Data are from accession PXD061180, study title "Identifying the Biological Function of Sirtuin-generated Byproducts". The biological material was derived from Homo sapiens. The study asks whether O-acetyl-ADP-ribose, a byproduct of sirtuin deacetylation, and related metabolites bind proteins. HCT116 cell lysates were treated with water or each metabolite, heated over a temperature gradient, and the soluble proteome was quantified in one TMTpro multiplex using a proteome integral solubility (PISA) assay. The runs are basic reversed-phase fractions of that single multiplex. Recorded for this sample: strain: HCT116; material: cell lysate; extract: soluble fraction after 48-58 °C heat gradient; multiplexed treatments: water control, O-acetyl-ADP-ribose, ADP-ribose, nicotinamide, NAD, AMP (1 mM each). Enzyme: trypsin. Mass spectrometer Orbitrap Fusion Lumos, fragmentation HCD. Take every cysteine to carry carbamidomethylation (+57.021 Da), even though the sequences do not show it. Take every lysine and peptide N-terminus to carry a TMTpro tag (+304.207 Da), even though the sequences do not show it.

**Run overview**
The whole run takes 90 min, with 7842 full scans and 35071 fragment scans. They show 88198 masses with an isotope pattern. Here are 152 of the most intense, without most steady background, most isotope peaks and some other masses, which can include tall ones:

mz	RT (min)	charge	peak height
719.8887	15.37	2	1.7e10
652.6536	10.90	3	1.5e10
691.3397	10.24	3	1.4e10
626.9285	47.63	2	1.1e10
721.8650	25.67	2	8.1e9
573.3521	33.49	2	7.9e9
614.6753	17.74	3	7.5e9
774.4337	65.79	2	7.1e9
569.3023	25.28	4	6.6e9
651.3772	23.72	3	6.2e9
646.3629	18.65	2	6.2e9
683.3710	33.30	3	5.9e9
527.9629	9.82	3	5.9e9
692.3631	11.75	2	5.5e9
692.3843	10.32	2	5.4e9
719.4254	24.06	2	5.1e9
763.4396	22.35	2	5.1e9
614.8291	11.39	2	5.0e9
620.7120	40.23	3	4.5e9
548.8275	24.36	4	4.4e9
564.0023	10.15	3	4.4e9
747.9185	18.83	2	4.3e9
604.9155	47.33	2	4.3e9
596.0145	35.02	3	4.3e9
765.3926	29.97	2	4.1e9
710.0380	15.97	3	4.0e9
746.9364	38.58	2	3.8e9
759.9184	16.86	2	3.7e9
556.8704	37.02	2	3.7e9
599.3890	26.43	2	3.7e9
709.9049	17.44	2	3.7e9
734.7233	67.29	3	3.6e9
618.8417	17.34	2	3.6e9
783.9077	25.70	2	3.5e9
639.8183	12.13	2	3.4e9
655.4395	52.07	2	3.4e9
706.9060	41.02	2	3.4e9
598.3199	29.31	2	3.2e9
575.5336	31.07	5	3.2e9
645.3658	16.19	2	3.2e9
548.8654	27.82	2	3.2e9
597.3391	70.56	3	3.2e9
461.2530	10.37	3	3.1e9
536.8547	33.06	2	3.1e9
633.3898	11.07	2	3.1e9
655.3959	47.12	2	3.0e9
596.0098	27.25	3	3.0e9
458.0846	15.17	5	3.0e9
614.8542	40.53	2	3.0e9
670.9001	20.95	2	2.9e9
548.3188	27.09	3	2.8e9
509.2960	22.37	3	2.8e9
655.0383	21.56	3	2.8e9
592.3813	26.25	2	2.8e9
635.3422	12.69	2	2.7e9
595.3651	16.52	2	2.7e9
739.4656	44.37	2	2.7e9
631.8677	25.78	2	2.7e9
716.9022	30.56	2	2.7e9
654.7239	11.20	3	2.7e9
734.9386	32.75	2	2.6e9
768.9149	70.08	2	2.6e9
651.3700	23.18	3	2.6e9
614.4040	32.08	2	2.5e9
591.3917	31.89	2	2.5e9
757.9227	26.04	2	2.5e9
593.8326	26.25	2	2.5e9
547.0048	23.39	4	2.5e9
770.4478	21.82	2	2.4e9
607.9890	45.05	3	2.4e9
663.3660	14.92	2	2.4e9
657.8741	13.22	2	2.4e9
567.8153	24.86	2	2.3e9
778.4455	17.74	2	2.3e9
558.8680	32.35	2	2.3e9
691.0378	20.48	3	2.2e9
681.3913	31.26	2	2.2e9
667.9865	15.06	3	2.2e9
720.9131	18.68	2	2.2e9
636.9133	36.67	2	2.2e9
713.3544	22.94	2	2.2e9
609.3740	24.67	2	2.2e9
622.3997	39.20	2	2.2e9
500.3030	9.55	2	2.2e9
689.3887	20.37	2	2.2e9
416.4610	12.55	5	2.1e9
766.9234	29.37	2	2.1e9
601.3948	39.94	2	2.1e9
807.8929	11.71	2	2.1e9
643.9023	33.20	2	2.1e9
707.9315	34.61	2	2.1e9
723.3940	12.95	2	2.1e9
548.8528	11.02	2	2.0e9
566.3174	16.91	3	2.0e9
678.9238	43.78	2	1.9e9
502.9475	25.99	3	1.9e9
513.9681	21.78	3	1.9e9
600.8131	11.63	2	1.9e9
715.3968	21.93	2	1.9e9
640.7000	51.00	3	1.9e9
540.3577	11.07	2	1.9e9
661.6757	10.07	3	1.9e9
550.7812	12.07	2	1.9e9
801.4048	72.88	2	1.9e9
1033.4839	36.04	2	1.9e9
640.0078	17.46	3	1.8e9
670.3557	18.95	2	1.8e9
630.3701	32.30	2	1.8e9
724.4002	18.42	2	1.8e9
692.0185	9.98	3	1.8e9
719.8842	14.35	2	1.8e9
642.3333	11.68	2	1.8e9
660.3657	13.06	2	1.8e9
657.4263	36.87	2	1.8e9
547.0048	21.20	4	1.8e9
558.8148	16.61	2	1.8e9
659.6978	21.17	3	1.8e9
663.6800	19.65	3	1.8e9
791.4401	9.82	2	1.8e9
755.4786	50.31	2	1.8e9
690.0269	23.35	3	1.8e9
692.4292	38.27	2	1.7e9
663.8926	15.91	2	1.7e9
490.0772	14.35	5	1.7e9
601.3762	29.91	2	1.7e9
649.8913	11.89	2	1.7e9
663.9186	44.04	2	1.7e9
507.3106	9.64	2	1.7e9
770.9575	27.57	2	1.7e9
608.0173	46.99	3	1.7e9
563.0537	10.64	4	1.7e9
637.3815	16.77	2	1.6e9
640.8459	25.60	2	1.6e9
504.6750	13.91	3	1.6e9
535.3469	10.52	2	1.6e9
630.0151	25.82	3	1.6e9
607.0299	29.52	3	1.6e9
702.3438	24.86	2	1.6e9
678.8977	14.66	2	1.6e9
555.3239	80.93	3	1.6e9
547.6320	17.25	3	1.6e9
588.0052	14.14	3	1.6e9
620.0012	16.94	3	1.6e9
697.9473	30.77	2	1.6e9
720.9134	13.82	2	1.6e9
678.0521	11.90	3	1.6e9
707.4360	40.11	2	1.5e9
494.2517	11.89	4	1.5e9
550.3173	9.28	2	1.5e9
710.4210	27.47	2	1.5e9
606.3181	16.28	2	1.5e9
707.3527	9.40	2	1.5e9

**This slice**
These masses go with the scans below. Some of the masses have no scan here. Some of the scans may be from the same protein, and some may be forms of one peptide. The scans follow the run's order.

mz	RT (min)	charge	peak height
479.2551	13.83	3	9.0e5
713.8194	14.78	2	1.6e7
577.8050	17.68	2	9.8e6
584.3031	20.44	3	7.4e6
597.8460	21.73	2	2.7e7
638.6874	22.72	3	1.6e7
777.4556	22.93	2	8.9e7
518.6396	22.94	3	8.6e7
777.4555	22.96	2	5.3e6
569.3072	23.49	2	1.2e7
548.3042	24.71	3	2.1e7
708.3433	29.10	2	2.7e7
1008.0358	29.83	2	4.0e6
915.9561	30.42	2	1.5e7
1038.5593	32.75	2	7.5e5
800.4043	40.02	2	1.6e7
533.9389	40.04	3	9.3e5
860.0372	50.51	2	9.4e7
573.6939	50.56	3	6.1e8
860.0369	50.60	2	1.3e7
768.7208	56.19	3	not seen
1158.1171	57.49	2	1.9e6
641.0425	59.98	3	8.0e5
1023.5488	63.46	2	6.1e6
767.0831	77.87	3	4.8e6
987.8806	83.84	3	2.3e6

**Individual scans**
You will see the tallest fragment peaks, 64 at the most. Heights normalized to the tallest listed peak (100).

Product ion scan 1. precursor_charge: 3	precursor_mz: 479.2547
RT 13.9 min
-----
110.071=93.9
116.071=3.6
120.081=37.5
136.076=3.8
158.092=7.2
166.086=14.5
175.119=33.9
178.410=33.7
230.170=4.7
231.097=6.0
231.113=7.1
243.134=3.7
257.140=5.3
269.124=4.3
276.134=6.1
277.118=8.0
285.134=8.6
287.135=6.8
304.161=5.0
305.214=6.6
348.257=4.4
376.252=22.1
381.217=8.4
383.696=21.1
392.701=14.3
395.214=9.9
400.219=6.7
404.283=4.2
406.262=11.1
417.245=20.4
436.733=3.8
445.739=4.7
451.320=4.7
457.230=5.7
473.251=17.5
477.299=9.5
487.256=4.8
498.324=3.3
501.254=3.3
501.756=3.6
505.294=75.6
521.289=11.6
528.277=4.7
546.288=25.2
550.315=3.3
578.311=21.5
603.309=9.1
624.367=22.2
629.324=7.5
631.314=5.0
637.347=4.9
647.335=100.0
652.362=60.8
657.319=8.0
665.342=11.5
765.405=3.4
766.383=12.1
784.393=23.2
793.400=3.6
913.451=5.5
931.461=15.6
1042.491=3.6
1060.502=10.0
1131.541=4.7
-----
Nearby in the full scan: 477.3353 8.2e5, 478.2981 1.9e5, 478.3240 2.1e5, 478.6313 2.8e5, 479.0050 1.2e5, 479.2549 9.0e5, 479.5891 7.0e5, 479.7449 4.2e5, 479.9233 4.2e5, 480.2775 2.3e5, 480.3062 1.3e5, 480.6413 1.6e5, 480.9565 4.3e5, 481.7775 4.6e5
Call: AEFHTELER (almost certain)
Fragment matches:
- 175.12: y_1 +R
- 304.16: y_2 +E
- 417.25: y_3 +L
- 546.29: y_4 +E
- 647.34: y_5 +T
- 784.39: y_6 +H
- 392.70: y_6^2+
- 931.46: y_7 +F
- 1060.50: y_8 +E
- 376.25: b_1 +A
- 505.29: b_2 +E
- 652.36: b_3 +F
- 395.21: b_4^2+ +H
- 445.74: b_5^2+ +T
- 158.09: y_1-NH3
- 287.14: y_2-NH3
- 400.22: y_3-NH3
- 528.28: y_4-H2O
- 629.32: y_5-H2O
- 766.38: y_6-H2O
- 383.70: y_6-H2O^2+
- 913.45: y_7-H2O
- 457.23: y_7-H2O^2+
- 1042.49: y_8-H2O
- 436.73: b_5-H2O^2+
- 501.25: b_6-H2O^2+
- 348.26: a_1
- 477.30: a_2
- 624.37: a_3
- 473.25: prec-H2O^3+
- 231.10: int. TE
- 243.13: int. EL
- 257.14: int. FH-CO
- 277.12: int. EF
- 285.13: int. FH
- 110.07: immonium H
- 120.08: immonium F
- 305.21: whole tag
- 501.76: b_6-H2O^2+ isotope

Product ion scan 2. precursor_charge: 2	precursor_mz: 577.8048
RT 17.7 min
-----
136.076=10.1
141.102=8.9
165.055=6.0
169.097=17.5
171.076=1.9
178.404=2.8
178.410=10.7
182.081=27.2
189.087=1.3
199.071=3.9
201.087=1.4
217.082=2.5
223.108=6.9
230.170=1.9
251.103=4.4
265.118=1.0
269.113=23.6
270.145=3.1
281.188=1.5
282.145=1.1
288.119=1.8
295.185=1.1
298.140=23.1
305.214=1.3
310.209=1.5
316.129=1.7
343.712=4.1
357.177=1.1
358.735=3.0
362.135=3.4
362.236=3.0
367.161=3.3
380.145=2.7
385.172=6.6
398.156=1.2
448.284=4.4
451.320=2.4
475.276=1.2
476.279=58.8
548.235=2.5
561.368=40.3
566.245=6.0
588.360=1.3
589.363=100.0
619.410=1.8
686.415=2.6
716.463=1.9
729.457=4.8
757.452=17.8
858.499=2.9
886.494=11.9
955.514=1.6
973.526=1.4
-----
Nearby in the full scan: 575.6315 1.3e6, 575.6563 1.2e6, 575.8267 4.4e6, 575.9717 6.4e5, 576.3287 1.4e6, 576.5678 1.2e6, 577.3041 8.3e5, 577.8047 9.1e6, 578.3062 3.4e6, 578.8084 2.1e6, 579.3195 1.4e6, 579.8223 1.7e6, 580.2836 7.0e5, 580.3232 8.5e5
Call: GNIPAESY (almost certain)
Fragment matches:
- 182.08: y_1 +Y
- 269.11: y_2 +S
- 398.16: y_3 +E
- 566.25: y_5 +PA
- 362.24: b_1 +G
- 476.28: b_2 +N
- 589.36: b_3 +I
- 686.42: b_4 +P
- 757.45: b_5 +A
- 886.49: b_6 +E
- 973.53: b_7 +S
- 251.10: y_2-H2O
- 380.15: y_3-H2O
- 548.24: y_5-H2O
- 955.51: b_7-H2O
- 448.28: a_2
- 561.37: a_3
- 729.46: a_5
- 858.50: a_6
- 141.10: int. PA-CO
- 169.10: int. PA
- 189.09: int. ES-CO
- 199.07: int. ES-H2O
- 201.09: int. AE
- 217.08: int. ES
- 288.12: int. AES
- 298.14: int. PAE
- 385.17: int. PAES
- 136.08: immonium Y
- 305.21: whole tag

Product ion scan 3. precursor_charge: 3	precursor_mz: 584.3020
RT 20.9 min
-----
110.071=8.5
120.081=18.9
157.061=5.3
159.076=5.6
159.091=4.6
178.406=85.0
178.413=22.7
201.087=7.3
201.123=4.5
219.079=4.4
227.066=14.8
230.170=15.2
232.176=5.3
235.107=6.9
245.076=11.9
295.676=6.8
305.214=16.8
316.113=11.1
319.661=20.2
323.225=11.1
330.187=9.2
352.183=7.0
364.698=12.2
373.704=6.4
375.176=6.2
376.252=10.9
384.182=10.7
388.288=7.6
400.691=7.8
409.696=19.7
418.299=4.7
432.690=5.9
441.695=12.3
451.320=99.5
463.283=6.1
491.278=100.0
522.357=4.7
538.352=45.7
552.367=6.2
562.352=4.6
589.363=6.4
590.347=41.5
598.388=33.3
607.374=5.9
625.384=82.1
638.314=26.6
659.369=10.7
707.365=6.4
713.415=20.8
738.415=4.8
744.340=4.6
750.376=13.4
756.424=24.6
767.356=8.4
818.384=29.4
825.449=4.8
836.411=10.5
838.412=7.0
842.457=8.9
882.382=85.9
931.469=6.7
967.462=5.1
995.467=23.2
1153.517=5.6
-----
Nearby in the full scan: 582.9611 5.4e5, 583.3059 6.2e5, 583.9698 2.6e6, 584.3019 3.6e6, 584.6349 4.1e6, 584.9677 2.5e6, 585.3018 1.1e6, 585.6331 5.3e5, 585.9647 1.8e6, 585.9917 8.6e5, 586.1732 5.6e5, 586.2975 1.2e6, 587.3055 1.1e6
Call: ADM[+15.9949]EDLMSSK (almost certain)
Fragment matches:
- 451.32: y_1 +K
- 538.35: y_2 +S
- 625.38: y_3 +S
- 756.42: y_4 +M
- 376.25: b_1 +A
- 491.28: b_2 +D
- 638.31: b_3 +M[+15.9949]
- 767.36: b_4 +E
- 882.38: b_5 +D
- 995.47: b_6 +L
- 607.37: y_3-H2O
- 738.42: y_4-H2O
- 818.38: b_5-CH4SO
- 931.47: b_6-CH4SO
- 463.28: a_2
- 219.08: int. MS
- 227.07: int. ED-H2O
- 245.08: int. ED
- 305.21: whole tag

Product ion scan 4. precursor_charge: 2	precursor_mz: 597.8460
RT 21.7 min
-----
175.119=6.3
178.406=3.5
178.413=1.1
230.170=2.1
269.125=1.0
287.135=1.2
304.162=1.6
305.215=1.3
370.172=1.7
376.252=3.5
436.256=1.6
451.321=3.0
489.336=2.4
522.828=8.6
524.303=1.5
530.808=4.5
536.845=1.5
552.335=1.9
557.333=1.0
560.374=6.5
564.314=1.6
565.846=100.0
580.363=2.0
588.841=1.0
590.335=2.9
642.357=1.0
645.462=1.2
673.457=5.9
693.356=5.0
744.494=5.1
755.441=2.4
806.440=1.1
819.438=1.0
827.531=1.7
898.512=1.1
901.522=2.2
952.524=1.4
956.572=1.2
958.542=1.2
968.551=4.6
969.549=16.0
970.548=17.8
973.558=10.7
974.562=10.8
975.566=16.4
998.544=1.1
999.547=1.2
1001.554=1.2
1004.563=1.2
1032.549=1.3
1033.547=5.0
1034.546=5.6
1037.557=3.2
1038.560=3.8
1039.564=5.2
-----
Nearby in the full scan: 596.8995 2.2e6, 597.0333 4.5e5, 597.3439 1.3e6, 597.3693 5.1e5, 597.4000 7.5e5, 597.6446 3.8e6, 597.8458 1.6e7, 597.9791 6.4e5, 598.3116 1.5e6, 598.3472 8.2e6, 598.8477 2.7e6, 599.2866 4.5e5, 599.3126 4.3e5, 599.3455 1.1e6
Call: ALALAM[+15.9949]ER (highly likely)
Fragment matches:
- 175.12: y_1 +R
- 304.16: y_2 +E
- 819.44: y_7
- 376.25: b_1 +A
- 489.34: b_2 +L
- 560.37: b_3 +A
- 673.46: b_4 +L
- 744.49: b_5 +A
- 287.14: y_2-NH3
- 642.36: y_6-CH4SO
- 755.44: y_7-CH4SO
- 827.53: b_6-CH4SO
- 956.57: b_7-CH4SO
- 645.46: a_4
- 565.85: prec-CH4SO^2+
- 588.84: prec-H2O^2+
- 305.22: whole tag

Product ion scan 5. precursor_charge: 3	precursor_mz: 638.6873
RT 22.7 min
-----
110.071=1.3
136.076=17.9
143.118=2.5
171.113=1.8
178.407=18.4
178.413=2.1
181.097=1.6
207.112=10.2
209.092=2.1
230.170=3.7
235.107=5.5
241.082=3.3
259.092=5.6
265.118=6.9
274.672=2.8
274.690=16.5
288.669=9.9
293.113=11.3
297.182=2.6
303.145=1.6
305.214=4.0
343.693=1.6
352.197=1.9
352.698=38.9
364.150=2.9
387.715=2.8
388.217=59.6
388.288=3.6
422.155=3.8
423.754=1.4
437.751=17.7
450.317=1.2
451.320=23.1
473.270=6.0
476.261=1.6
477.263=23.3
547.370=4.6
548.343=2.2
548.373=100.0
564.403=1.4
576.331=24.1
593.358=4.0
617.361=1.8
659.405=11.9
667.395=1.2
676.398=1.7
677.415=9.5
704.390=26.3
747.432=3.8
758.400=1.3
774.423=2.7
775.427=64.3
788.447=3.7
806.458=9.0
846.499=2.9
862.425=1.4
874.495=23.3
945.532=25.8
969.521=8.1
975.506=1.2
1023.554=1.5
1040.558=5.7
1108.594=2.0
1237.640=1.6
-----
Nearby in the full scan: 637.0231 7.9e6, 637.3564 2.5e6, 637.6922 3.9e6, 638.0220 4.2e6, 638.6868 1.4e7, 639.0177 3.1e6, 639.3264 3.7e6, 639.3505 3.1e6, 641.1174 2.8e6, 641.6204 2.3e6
Call: GDVQAVAYEEPK (almost certain)
Fragment matches:
- 451.32: y_1 +K
- 548.37: y_2 +P
- 274.69: y_2^2+
- 677.42: y_3 +E
- 806.46: y_4 +E
- 969.52: y_5 +Y
- 1040.56: y_6 +A
- 477.26: b_2 +GD
- 576.33: b_3 +V
- 704.39: b_4 +Q
- 775.43: b_5 +A
- 874.50: b_6 +V
- 945.53: b_7 +A
- 1108.59: b_8 +Y
- 1237.64: b_9 +E
- 659.41: y_3-H2O
- 788.45: y_4-H2O
- 476.26: y_5-H2O^2+
- 758.40: b_5-NH3
- 676.40: a_4
- 747.43: a_5
- 846.50: a_6
- 143.12: int. AV-CO
- 171.11: int. AV
- 207.11: int. AY-CO
- 235.11: int. AY
- 241.08: int. EE-H2O
- 259.09: int. EE
- 265.12: int. YE-CO
- 293.11: int. YE
- 364.15: int. AYE
- 422.16: int. YEE
- 136.08: immonium Y
- 305.21: whole tag

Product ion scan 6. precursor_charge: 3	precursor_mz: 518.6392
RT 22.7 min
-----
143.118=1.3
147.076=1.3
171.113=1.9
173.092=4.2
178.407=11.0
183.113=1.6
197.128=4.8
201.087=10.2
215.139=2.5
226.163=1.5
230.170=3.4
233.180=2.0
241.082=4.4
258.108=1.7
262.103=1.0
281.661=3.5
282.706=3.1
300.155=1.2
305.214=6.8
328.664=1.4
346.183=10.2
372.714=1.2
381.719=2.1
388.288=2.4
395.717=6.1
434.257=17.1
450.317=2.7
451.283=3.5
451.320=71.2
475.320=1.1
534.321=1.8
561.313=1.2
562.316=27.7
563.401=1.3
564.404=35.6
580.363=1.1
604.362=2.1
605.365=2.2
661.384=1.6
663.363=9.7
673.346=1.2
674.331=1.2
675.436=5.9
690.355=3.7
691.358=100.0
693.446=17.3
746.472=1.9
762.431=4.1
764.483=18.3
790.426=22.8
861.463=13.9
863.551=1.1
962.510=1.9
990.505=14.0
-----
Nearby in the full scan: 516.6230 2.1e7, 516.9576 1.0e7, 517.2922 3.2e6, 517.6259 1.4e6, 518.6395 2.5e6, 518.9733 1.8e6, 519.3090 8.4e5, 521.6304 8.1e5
Call: EQEVAELK (almost certain)
Fragment matches:
- 451.32: y_1 +K
- 226.16: y_1^2+
- 564.40: y_2 +L
- 282.71: y_2^2+
- 693.45: y_3 +E
- 764.48: y_4 +A
- 863.55: y_5 +V
- 434.26: b_1 +E
- 562.32: b_2 +Q
- 691.36: b_3 +E
- 790.43: b_4 +V
- 861.46: b_5 +A
- 990.51: b_6 +E
- 675.44: y_3-H2O
- 746.47: y_4-H2O
- 673.35: b_3-H2O
- 674.33: b_3-NH3
- 534.32: a_2
- 663.36: a_3
- 762.43: a_4
- 962.51: a_6
- 143.12: int. VA-CO
- 171.11: int. VA
- 173.09: int. AE-CO
- 201.09: int. AE
- 258.11: int. QE
- 300.16: int. EVA
- 305.21: whole tag

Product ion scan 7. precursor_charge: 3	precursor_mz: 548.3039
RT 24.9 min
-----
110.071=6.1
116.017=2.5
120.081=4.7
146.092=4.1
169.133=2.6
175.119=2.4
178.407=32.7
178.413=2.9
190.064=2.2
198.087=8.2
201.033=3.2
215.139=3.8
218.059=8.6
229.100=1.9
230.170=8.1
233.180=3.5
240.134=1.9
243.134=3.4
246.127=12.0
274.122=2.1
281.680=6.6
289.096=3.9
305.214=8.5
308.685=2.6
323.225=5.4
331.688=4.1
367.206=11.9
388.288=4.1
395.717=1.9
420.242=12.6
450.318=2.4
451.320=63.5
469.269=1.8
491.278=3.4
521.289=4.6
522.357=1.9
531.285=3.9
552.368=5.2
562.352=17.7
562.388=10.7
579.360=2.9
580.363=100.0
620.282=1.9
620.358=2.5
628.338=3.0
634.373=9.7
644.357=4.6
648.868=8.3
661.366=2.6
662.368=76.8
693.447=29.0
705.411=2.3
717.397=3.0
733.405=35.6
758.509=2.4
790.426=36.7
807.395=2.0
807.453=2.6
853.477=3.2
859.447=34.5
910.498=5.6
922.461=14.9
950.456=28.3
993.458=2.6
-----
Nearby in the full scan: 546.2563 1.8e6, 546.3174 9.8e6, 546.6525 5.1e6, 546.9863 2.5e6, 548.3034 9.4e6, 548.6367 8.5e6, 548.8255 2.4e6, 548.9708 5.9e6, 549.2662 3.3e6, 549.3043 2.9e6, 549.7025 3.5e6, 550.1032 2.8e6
Call: DEIAGCIEK (almost certain)
Fragment matches:
- 451.32: y_1 +K
- 580.36: y_2 +E
- 693.45: y_3 +I
- 853.48: y_4 +C
- 910.50: y_5 +G
- 420.24: b_1 +D
- 662.37: b_3 +EI
- 733.41: b_4 +A
- 790.43: b_5 +G
- 950.46: b_6 +C
- 562.35: y_2-H2O
- 281.68: y_2-H2O^2+
- 644.36: b_3-H2O
- 521.29: a_2
- 634.37: a_3
- 705.41: a_4
- 922.46: a_6
- 190.06: int. GC-CO
- 215.14: int. EI-CO
- 218.06: int. GC
- 243.13: int. EI
- 246.13: int. CI-CO
- 274.12: int. CI
- 289.10: int. AGC
- 305.21: whole tag

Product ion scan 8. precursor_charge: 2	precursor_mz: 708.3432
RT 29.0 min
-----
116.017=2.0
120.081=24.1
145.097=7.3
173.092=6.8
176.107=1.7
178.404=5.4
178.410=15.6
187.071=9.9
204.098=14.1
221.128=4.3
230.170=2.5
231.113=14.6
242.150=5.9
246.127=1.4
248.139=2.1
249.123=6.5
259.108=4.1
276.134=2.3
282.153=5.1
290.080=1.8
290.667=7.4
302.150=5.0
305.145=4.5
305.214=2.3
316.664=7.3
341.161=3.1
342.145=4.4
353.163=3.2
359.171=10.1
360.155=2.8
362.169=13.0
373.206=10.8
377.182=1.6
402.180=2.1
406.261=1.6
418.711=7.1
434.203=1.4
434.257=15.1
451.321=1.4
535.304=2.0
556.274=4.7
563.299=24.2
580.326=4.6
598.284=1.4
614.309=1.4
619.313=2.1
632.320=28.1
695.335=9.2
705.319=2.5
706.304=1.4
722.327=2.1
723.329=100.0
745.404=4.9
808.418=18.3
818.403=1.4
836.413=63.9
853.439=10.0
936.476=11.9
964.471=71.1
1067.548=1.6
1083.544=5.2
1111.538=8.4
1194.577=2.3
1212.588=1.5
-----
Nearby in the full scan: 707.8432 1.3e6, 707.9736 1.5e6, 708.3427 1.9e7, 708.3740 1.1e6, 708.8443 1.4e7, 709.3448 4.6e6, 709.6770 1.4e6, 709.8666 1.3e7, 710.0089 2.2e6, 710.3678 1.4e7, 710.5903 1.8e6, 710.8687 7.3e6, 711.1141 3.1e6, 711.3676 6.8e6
Call: EECLQFTAN (almost certain)
Fragment matches:
- 204.10: y_2 +AN
- 305.15: y_3 +T
- 434.26: b_1 +E
- 563.30: b_2 +E
- 723.33: b_3 +C
- 836.41: b_4 +L
- 964.47: b_5 +Q
- 1111.54: b_6 +F
- 1212.59: b_7 +T
- 187.07: y_2-NH3
- 434.20: y_4-H2O
- 705.32: b_3-H2O
- 818.40: b_4-H2O
- 1194.58: b_7-H2O
- 406.26: a_1
- 535.30: a_2
- 695.34: a_3
- 808.42: a_4
- 936.48: a_5
- 1083.54: a_6
- 145.10: int. TA-CO
- 173.09: int. TA
- 221.13: int. FT-CO
- 231.11: int. FT-H2O
- 242.15: int. LQ
- 248.14: int. QF-CO
- 249.12: int. FT
- 276.13: int. QF
- 290.08: int. EC
- 359.17: int. QFT-H2O
- 377.18: int. QFT
- 402.18: int. CLQ
- 120.08: immonium F
- 305.21: whole tag

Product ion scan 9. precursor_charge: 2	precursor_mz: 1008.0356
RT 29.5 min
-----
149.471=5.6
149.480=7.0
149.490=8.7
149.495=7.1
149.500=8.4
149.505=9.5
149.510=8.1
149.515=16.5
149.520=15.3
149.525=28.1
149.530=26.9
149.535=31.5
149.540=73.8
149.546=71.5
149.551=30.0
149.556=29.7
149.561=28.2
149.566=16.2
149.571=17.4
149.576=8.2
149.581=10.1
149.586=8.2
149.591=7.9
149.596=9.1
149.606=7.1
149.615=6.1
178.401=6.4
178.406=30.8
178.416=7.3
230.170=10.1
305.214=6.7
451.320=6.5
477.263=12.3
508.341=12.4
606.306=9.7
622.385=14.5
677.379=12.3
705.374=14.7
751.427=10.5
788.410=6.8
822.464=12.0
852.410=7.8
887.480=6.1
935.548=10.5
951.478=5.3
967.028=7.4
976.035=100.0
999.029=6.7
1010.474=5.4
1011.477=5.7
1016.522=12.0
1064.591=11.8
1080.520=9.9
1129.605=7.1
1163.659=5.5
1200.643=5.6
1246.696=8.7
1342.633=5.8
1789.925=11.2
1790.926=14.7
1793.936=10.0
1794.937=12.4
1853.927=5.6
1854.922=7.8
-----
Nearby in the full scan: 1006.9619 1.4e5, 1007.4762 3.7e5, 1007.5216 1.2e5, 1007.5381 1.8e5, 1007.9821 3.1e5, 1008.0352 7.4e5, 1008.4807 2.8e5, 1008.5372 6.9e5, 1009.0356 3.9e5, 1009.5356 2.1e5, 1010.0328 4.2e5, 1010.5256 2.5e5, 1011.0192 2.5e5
Call: GDEVM[+15.9949]VELAENGK (almost certain)
Fragment matches:
- 451.32: y_1 +K
- 508.34: y_2 +G
- 622.39: y_3 +N
- 751.43: y_4 +E
- 822.46: y_5 +A
- 935.55: y_6 +L
- 1064.59: y_7 +E
- 1163.66: y_8 +V
- 477.26: b_2 +GD
- 606.31: b_3 +E
- 705.37: b_4 +V
- 852.41: b_5 +M[+15.9949]
- 951.48: b_6 +V
- 1080.52: b_7 +E
- 1246.70: y_9-CH4SO
- 788.41: b_5-CH4SO
- 887.48: b_6-CH4SO
- 1016.52: b_7-CH4SO
- 1129.61: b_8-CH4SO
- 1200.64: b_9-CH4SO
- 677.38: a_4
- 976.04: prec-CH4SO^2+
- 999.03: prec-H2O^2+
- 305.21: whole tag

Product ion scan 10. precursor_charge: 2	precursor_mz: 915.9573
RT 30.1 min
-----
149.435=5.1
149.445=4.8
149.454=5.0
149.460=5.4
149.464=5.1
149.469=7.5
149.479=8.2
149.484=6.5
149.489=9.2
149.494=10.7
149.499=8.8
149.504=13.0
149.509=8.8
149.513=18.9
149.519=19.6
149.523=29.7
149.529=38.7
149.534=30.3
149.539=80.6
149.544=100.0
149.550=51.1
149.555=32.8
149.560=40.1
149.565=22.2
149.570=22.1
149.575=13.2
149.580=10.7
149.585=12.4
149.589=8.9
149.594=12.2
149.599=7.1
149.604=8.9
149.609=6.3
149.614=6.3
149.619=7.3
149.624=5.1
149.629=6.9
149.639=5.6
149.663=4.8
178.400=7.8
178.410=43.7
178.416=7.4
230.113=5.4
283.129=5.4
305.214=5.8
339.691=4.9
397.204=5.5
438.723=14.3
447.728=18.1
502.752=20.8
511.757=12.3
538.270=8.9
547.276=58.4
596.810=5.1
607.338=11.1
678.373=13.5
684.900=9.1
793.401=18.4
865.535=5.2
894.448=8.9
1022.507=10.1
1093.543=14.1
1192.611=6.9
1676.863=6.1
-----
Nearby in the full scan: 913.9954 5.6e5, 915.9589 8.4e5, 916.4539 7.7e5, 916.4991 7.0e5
Call: SGSAADTQAVADAVTY (highly likely)
Fragment matches:
- 283.13: y_2 +TY
- 607.34: b_4
- 678.37: b_5 +A
- 793.40: b_6 +D
- 894.45: b_7 +T
- 1022.51: b_8 +Q
- 1093.54: b_9 +A
- 1192.61: b_10 +V
- 305.21: whole tag

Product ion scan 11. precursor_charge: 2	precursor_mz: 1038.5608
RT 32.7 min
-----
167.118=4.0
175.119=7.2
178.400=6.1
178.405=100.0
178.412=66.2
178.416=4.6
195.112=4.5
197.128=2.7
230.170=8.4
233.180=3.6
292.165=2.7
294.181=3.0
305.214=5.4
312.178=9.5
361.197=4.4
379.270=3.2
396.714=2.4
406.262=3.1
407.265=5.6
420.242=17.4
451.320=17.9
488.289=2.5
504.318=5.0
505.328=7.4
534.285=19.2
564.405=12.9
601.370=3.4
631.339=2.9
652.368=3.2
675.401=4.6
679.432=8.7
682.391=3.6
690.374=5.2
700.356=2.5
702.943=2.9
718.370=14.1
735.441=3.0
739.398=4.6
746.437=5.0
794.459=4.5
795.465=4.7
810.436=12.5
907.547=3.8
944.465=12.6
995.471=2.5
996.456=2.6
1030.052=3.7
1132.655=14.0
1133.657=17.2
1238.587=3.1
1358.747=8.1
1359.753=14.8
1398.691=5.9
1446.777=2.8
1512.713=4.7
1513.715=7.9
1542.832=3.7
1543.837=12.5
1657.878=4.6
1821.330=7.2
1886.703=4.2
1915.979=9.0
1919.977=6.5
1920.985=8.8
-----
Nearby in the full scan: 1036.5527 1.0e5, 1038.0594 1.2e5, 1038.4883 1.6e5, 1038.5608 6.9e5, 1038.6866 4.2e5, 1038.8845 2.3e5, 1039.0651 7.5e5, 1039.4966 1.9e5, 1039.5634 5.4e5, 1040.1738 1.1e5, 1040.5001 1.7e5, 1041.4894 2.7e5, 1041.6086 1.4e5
Call: DNPSPEPQLDDIK (almost certain)
Fragment matches:
- 451.32: y_1 +K
- 564.41: y_2 +I
- 679.43: y_3 +D
- 794.46: y_4 +D
- 907.55: y_5 +L
- 1132.66: y_7 +PQ
- 1358.75: y_9 +PE
- 1542.83: y_11 +PS
- 420.24: b_1 +D
- 534.29: b_2 +N
- 631.34: b_3 +P
- 718.37: b_4 +S
- 944.47: b_6 +PE
- 1512.71: b_11
- 700.36: b_4-H2O
- 690.37: a_4
- 1030.05: prec-NH3^2+
- 305.21: whole tag
- 1133.66: y_7 isotope
- 1513.72: b_11 isotope

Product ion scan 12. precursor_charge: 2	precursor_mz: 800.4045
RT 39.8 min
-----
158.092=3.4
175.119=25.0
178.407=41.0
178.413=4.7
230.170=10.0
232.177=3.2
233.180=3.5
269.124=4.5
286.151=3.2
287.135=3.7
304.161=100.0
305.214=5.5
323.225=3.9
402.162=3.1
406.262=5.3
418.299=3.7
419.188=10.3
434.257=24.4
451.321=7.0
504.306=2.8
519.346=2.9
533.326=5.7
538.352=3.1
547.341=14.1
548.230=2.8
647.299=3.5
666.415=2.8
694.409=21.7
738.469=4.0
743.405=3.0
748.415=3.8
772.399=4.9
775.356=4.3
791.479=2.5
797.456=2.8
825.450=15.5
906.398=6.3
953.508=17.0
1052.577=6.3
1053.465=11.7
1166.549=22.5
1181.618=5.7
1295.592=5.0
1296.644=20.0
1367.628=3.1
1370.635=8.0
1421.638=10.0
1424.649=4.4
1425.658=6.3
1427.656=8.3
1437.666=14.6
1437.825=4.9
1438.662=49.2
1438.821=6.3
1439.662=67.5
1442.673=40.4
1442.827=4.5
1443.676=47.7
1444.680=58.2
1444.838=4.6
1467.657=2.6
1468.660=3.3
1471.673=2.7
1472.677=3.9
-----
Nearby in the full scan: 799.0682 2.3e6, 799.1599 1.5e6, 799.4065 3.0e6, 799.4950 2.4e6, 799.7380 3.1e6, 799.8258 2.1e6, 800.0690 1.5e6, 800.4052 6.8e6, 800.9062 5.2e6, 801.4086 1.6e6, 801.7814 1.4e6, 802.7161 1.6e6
Call: EIFMQVEDER (almost certain)
Fragment matches:
- 175.12: y_1 +R
- 304.16: y_2 +E
- 419.19: y_3 +D
- 548.23: y_4 +E
- 647.30: y_5 +V
- 775.36: y_6 +Q
- 906.40: y_7 +M
- 1053.47: y_8 +F
- 1166.55: y_9 +I
- 434.26: b_1 +E
- 547.34: b_2 +I
- 694.41: b_3 +F
- 825.45: b_4 +M
- 953.51: b_5 +Q
- 1052.58: b_6 +V
- 1181.62: b_7 +E
- 1296.64: b_8 +D
- 158.09: y_1-NH3
- 286.15: y_2-H2O
- 287.14: y_2-NH3
- 402.16: y_3-NH3
- 406.26: a_1
- 519.35: a_2
- 666.42: a_3
- 797.46: a_4
- 305.21: whole tag

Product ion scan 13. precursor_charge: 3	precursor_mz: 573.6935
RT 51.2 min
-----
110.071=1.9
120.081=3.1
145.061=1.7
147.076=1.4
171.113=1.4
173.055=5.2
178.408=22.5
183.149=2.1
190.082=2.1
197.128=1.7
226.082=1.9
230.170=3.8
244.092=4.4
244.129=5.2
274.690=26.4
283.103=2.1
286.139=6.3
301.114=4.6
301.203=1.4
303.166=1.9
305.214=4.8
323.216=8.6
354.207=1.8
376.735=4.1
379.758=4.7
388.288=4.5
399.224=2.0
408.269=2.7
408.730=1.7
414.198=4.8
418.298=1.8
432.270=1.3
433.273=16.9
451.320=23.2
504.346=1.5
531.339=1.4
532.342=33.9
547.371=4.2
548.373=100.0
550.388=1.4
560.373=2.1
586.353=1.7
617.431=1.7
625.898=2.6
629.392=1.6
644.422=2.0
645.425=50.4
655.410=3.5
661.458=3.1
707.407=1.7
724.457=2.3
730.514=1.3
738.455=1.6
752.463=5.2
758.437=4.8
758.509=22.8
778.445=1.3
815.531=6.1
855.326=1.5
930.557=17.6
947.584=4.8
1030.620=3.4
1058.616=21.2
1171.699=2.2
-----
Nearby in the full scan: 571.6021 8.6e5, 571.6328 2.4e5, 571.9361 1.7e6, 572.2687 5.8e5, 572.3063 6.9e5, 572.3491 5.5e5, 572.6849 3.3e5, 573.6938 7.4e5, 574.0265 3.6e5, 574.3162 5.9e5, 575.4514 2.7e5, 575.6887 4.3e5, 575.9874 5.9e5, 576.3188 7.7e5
Call: QVLLGDQIPK (almost certain)
Fragment matches:
- 451.32: y_1 +K
- 548.37: y_2 +P
- 274.69: y_2^2+
- 661.46: y_3 +I
- 433.27: b_1 +Q
- 532.34: b_2 +V
- 645.43: b_3 +L
- 758.51: b_4 +L
- 815.53: b_5 +G
- 930.56: b_6 +D
- 1058.62: b_7 +Q
- 1171.70: b_8 +I
- 504.35: a_2
- 617.43: a_3
- 730.51: a_4
- 1030.62: a_7
- 145.06: int. GD-CO
- 171.11: int. LG
- 173.06: int. GD
- 244.09: int. DQ
- 286.14: int. LGD
- 301.11: int. GDQ
- 399.22: int. LLGD
- 414.20: int. LGDQ
- 305.21: whole tag

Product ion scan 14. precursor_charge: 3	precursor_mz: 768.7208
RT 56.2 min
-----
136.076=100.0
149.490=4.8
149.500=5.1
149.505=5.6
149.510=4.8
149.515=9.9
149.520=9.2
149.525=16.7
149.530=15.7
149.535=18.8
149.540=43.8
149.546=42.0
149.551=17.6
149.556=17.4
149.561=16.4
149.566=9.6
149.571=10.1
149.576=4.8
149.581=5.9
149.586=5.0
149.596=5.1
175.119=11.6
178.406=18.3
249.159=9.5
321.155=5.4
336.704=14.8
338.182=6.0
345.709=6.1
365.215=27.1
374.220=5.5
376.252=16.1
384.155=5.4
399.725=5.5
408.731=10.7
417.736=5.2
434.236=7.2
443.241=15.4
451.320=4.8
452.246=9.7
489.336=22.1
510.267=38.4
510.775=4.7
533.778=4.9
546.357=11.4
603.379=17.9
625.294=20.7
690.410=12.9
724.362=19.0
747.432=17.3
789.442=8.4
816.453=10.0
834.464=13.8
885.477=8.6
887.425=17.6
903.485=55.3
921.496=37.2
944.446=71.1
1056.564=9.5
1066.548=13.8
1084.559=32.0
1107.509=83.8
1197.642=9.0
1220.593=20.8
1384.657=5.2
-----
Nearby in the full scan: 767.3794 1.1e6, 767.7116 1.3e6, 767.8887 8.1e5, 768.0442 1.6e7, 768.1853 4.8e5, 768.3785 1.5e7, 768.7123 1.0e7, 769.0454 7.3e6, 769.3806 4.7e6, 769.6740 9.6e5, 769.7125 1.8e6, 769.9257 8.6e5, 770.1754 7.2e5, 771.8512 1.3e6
Call: AIGGSGSSYIYGYVDATYR (almost certain)
Fragment matches:
- 175.12: y_1 +R
- 338.18: y_2 +Y
- 510.27: y_4 +AT
- 625.29: y_5 +D
- 724.36: y_6 +V
- 887.43: y_7 +Y
- 944.45: y_8 +G
- 1107.51: y_9 +Y
- 1220.59: y_10 +I
- 376.25: b_1 +A
- 489.34: b_2 +I
- 546.36: b_3 +G
- 603.38: b_4 +G
- 690.41: b_5 +S
- 747.43: b_6 +G
- 834.46: b_7 +S
- 921.50: b_8 +S
- 1084.56: b_9 +Y
- 1197.64: b_10 +I
- 321.16: y_2-NH3
- 816.45: b_7-H2O
- 903.49: b_8-H2O
- 1066.55: b_9-H2O
- 1056.56: a_9
- 384.16: int. YGY
- 136.08: immonium Y

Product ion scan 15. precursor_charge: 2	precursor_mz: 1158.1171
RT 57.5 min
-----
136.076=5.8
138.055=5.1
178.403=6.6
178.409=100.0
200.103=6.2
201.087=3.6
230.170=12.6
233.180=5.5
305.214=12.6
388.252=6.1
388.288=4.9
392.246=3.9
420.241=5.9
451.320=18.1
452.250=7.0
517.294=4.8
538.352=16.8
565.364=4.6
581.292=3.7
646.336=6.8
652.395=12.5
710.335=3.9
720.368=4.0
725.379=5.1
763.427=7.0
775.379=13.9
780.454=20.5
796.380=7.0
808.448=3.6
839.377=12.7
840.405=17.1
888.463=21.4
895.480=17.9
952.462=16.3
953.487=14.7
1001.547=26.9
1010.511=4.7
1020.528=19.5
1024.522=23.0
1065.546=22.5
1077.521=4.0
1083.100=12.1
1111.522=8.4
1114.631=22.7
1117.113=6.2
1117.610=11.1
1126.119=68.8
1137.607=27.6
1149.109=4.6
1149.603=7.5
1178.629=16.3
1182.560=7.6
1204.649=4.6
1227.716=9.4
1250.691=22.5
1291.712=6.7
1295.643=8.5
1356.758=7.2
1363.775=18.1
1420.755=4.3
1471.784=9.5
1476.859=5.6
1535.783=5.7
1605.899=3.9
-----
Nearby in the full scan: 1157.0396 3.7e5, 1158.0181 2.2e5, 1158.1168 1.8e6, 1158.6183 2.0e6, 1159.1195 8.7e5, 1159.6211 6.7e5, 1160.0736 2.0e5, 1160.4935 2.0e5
Call: M[+15.9949]EEEILLLEDQNSK (almost certain)
Fragment matches:
- 451.32: y_1 +K
- 538.35: y_2 +S
- 652.40: y_3 +N
- 780.45: y_4 +Q
- 895.48: y_5 +D
- 1024.52: y_6 +E
- 1137.61: y_7 +L
- 1250.69: y_8 +L
- 1363.78: y_9 +L
- 1476.86: y_10 +I
- 1605.90: y_11 +E
- 452.25: b_1 +M[+15.9949]
- 581.29: b_2 +E
- 710.34: b_3 +E
- 839.38: b_4 +E
- 952.46: b_5 +I
- 1065.55: b_6 +L
- 1178.63: b_7 +L
- 1291.71: b_8 +L
- 1420.76: b_9 +E
- 1535.78: b_10 +D
- 763.43: y_4-NH3
- 517.29: b_2-CH4SO
- 646.34: b_3-CH4SO
- 775.38: b_4-CH4SO
- 888.46: b_5-CH4SO
- 1001.55: b_6-CH4SO
- 1114.63: b_7-CH4SO
- 1227.72: b_8-CH4SO
- 1356.76: b_9-CH4SO
- 1471.78: b_10-CH4SO
- 1126.12: prec-CH4SO^2+
- 1149.11: prec-H2O^2+
- 1149.60: prec-NH3^2+
- 305.21: whole tag

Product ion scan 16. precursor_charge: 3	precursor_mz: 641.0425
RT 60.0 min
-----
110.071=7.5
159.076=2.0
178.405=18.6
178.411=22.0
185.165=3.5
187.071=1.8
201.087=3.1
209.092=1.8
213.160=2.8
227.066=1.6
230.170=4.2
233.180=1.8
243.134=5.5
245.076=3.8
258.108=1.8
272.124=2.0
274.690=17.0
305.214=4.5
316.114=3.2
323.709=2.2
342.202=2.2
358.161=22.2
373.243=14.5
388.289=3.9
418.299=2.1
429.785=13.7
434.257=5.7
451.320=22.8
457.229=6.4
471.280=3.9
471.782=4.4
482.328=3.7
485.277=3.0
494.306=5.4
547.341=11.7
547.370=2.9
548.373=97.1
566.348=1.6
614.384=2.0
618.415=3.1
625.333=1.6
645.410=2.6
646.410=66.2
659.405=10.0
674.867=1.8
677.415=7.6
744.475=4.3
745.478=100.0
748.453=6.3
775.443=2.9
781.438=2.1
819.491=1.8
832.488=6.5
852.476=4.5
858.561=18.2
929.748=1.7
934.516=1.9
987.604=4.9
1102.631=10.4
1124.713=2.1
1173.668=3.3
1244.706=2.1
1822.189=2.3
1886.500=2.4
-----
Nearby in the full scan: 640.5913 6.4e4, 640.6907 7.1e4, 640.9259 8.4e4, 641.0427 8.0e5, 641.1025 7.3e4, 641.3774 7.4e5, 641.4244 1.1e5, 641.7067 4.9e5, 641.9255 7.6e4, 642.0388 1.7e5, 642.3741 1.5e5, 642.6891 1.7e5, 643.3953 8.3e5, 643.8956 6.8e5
Call: ELVVIEDAAEPK (almost certain)
Fragment matches:
- 451.32: y_1 +K
- 548.37: y_2 +P
- 274.69: y_2^2+
- 677.42: y_3 +E
- 748.45: y_4 +A
- 819.49: y_5 +A
- 934.52: y_6 +D
- 434.26: b_1 +E
- 547.34: b_2 +L
- 646.41: b_3 +V
- 745.48: b_4 +V
- 858.56: b_5 +I
- 987.60: b_6 +E
- 1102.63: b_7 +D
- 1173.67: b_8 +A
- 1244.71: b_9 +A
- 659.41: y_3-H2O
- 618.42: a_3
- 159.08: int. DA-CO
- 185.17: int. LV-CO
- 187.07: int. DA
- 201.09: int. AE
- 213.16: int. LV
- 227.07: int. ED-H2O
- 243.13: int. IE
- 245.08: int. ED
- 258.11: int. DAA
- 272.12: int. AAE
- 316.11: int. EDA
- 342.20: int. VIE
- 358.16: int. IED
- 457.23: int. VIED
- 305.21: whole tag

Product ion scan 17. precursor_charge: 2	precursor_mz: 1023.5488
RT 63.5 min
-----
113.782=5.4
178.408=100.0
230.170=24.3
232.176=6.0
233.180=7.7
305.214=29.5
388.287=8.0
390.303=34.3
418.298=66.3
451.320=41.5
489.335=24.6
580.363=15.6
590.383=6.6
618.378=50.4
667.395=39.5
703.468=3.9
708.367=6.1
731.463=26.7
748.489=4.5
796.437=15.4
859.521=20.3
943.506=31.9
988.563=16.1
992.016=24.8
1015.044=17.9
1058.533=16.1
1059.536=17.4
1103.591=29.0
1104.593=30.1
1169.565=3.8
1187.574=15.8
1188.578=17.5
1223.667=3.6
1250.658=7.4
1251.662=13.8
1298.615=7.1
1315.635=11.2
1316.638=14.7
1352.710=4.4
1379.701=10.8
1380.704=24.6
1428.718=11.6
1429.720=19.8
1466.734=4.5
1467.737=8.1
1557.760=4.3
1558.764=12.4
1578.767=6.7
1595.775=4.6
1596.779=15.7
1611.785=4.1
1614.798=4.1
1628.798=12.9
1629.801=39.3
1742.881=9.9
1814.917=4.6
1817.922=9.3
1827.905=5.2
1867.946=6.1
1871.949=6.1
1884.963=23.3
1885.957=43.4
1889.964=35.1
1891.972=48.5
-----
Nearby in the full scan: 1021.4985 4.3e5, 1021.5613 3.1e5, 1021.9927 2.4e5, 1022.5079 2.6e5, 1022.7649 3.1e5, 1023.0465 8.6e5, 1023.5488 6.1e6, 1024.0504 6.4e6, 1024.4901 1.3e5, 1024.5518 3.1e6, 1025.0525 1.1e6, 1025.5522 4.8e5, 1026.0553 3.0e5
Call: IAELQEDFESEK (almost certain)
Fragment matches:
- 451.32: y_1 +K
- 580.36: y_2 +E
- 667.40: y_3 +S
- 796.44: y_4 +E
- 943.51: y_5 +F
- 1058.53: y_6 +D
- 1187.57: y_7 +E
- 1315.64: y_8 +Q
- 1428.72: y_9 +L
- 1557.76: y_10 +E
- 1628.80: y_11 +A
- 418.30: b_1 +I
- 489.34: b_2 +A
- 618.38: b_3 +E
- 731.46: b_4 +L
- 859.52: b_5 +Q
- 988.56: b_6 +E
- 1103.59: b_7 +D
- 1250.66: b_8 +F
- 1379.70: b_9 +E
- 1466.73: b_10 +S
- 1595.78: b_11 +E
- 1169.57: y_7-H2O
- 1298.62: y_8-NH3
- 1611.79: y_11-NH3
- 390.30: a_1
- 590.38: a_3
- 703.47: a_4
- 1015.04: prec-NH3^2+
- 305.21: whole tag
- 1059.54: y_6 isotope
- 1104.59: b_7 isotope
- 1188.58: y_7 isotope
- 1316.64: y_8 isotope
- 1429.72: y_9 isotope

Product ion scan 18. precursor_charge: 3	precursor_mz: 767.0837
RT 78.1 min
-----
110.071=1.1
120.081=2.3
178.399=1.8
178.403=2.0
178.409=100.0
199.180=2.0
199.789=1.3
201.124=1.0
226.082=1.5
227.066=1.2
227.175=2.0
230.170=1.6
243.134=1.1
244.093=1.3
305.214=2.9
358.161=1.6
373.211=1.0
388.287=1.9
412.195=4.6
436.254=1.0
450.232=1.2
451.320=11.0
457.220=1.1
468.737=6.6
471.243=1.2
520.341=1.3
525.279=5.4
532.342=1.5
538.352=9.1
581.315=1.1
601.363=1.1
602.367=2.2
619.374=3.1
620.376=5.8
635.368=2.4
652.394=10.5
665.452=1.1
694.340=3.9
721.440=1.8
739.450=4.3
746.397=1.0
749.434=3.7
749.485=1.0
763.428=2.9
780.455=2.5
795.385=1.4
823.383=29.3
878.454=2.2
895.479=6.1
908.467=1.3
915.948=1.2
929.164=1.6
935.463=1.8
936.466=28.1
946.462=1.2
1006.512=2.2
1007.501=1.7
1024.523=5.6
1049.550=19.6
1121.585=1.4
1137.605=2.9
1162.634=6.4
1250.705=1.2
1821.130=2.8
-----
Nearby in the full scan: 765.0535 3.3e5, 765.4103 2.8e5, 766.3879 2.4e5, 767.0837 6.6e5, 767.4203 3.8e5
Compared with scan 15, the neutral mass is about 15.99 Da lighter. The peaks in common include that scan's y_1, y_2, y_3, y_4, y_5, y_6 and y_7. Shifted by that mass: that scan's b_1 to 436.25, b_3 to 694.34, b_4 to 823.38, b_5 to 936.47, b_6 to 1049.55.
Call: MEEEILLLEDQNSK (almost certain)
Fragment matches:
- 451.32: y_1 +K
- 538.35: y_2 +S
- 652.39: y_3 +N
- 780.46: y_4 +Q
- 895.48: y_5 +D
- 1024.52: y_6 +E
- 1137.61: y_7 +L
- 436.25: b_1 +M
- 694.34: b_3 +EE
- 823.38: b_4 +E
- 936.47: b_5 +I
- 1049.55: b_6 +L
- 1162.63: b_7 +L
- 520.34: y_2-H2O
- 635.37: y_3-NH3
- 763.43: y_4-NH3
- 878.45: y_5-NH3
- 1006.51: y_6-H2O
- 1007.50: y_6-NH3
- 795.39: a_4
- 908.47: a_5
- 199.18: int. IL-CO
- 227.18: int. IL
- 243.13: int. EI
- 244.09: int. DQ
- 358.16: int. LED
- 471.24: int. LLED
- 305.21: whole tag

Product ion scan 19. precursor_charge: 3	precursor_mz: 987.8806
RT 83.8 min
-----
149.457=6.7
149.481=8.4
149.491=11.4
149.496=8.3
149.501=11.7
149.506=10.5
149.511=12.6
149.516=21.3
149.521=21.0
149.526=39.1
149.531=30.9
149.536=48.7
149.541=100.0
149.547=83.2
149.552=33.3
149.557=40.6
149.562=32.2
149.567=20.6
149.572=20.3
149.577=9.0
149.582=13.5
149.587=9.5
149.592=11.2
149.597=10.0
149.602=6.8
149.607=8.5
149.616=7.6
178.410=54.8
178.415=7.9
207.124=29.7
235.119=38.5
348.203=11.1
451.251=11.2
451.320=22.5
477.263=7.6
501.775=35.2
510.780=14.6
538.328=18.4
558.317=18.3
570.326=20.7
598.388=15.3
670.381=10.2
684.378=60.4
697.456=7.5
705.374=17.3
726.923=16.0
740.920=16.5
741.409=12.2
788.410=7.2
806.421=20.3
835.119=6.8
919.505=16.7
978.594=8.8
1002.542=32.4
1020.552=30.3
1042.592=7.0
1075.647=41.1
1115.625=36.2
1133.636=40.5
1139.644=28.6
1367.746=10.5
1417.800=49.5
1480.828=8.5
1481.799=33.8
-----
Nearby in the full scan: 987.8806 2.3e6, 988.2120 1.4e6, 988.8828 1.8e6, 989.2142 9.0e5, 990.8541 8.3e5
Call: GDEVTITLPHIPGSTPPM[+15.9949]TVFK (almost certain)
Fragment matches:
- 451.32: y_1 +K
- 598.39: y_2 +F
- 697.46: y_3 +V
- 1042.59: y_6 +PM[+15.9949]T
- 1139.64: y_7 +P
- 570.33: y_7^2+
- 1481.80: y_11
- 741.41: y_11^2+
- 477.26: b_2 +GD
- 705.37: b_4 +EV
- 806.42: b_5 +T
- 919.51: b_6 +I
- 1020.55: b_7 +T
- 1133.64: b_8 +L
- 1367.75: b_10 +PH
- 684.38: b_10^2+
- 1480.83: b_11 +I
- 740.92: b_11^2+
- 978.59: y_6-CH4SO
- 1075.65: y_7-CH4SO
- 538.33: y_7-CH4SO^2+
- 1417.80: y_11-CH4SO
- 788.41: b_5-H2O
- 1002.54: b_7-H2O
- 1115.63: b_8-H2O
- 348.20: int. LPH

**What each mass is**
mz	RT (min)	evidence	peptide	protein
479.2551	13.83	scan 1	AEFHTELER	PSMD8
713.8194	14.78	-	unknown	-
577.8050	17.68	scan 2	GNIPAESY	PSMD8
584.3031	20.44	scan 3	ADM[+15.9949]EDLMSSK	MYH10
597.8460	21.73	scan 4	ALALAM[+15.9949]ER	PSMB6
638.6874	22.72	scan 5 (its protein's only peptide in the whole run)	GDVQAVAYEEPK	SMAD1 (rests on one peptide)
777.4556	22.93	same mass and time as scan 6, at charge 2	EQEVAELK	MYH10 (or a close relative)
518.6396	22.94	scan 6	EQEVAELK	MYH10 (or a close relative)
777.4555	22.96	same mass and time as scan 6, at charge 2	EQEVAELK	MYH10 (or a close relative)
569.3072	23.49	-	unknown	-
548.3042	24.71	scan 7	DEIAGCIEK	PSMD8
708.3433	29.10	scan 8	EECLQFTAN	PSMB6
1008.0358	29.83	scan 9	GDEVM[+15.9949]VELAENGK	MYH10
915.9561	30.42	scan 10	SGSAADTQAVADAVTY	PSMB6
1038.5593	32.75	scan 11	DNPSPEPQLDDIK	EAF1
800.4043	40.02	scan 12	EIFMQVEDER	MYH10
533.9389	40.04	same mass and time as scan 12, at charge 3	EIFMQVEDER	MYH10
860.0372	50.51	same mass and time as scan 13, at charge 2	QVLLGDQIPK	PSMB6
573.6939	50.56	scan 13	QVLLGDQIPK	PSMB6
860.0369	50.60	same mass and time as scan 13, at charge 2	QVLLGDQIPK	PSMB6
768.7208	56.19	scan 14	AIGGSGSSYIYGYVDATYR	PSMB6
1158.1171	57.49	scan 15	M[+15.9949]EEEILLLEDQNSK	MYH10
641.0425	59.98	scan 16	ELVVIEDAAEPK	PALM
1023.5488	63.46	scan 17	IAELQEDFESEK	MYH10
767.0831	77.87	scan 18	MEEEILLLEDQNSK	MYH10
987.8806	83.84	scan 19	GDEVTITLPHIPGSTPPM[+15.9949]TVFK	EAF1

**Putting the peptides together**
- Scans 1, 2 and 7: 3 peptides of 26S proteasome non-ATPase regulatory subunit 8 (PSMD8, P48556). These scans cover residues 206-214, 249-256 and 269-277 of its 350 residues.
- Scans 3, 6, 9, 12, 15, 17 and 18: 6 peptides of Myosin-10 (MYH10, P35580). These scans cover residues 55-67, 983-996, 1120-1131, 1173-1180, 1511-1520 and 1853-1862 of its 1976 residues. 1 of the peptides could also come from a close relative.
- Scans 4, 8, 10, 13 and 14: 5 peptides of Proteasome subunit beta type-6 (PSMB6, P28072). These scans cover residues 80-95, 160-178, 184-200 and 221-230 of its 239 residues.
- Scans 11 and 19: 2 peptides of ELL-associated factor 1 (EAF1, Q96JC9). These scans cover residues 55-76 and 162-174 of its 268 residues.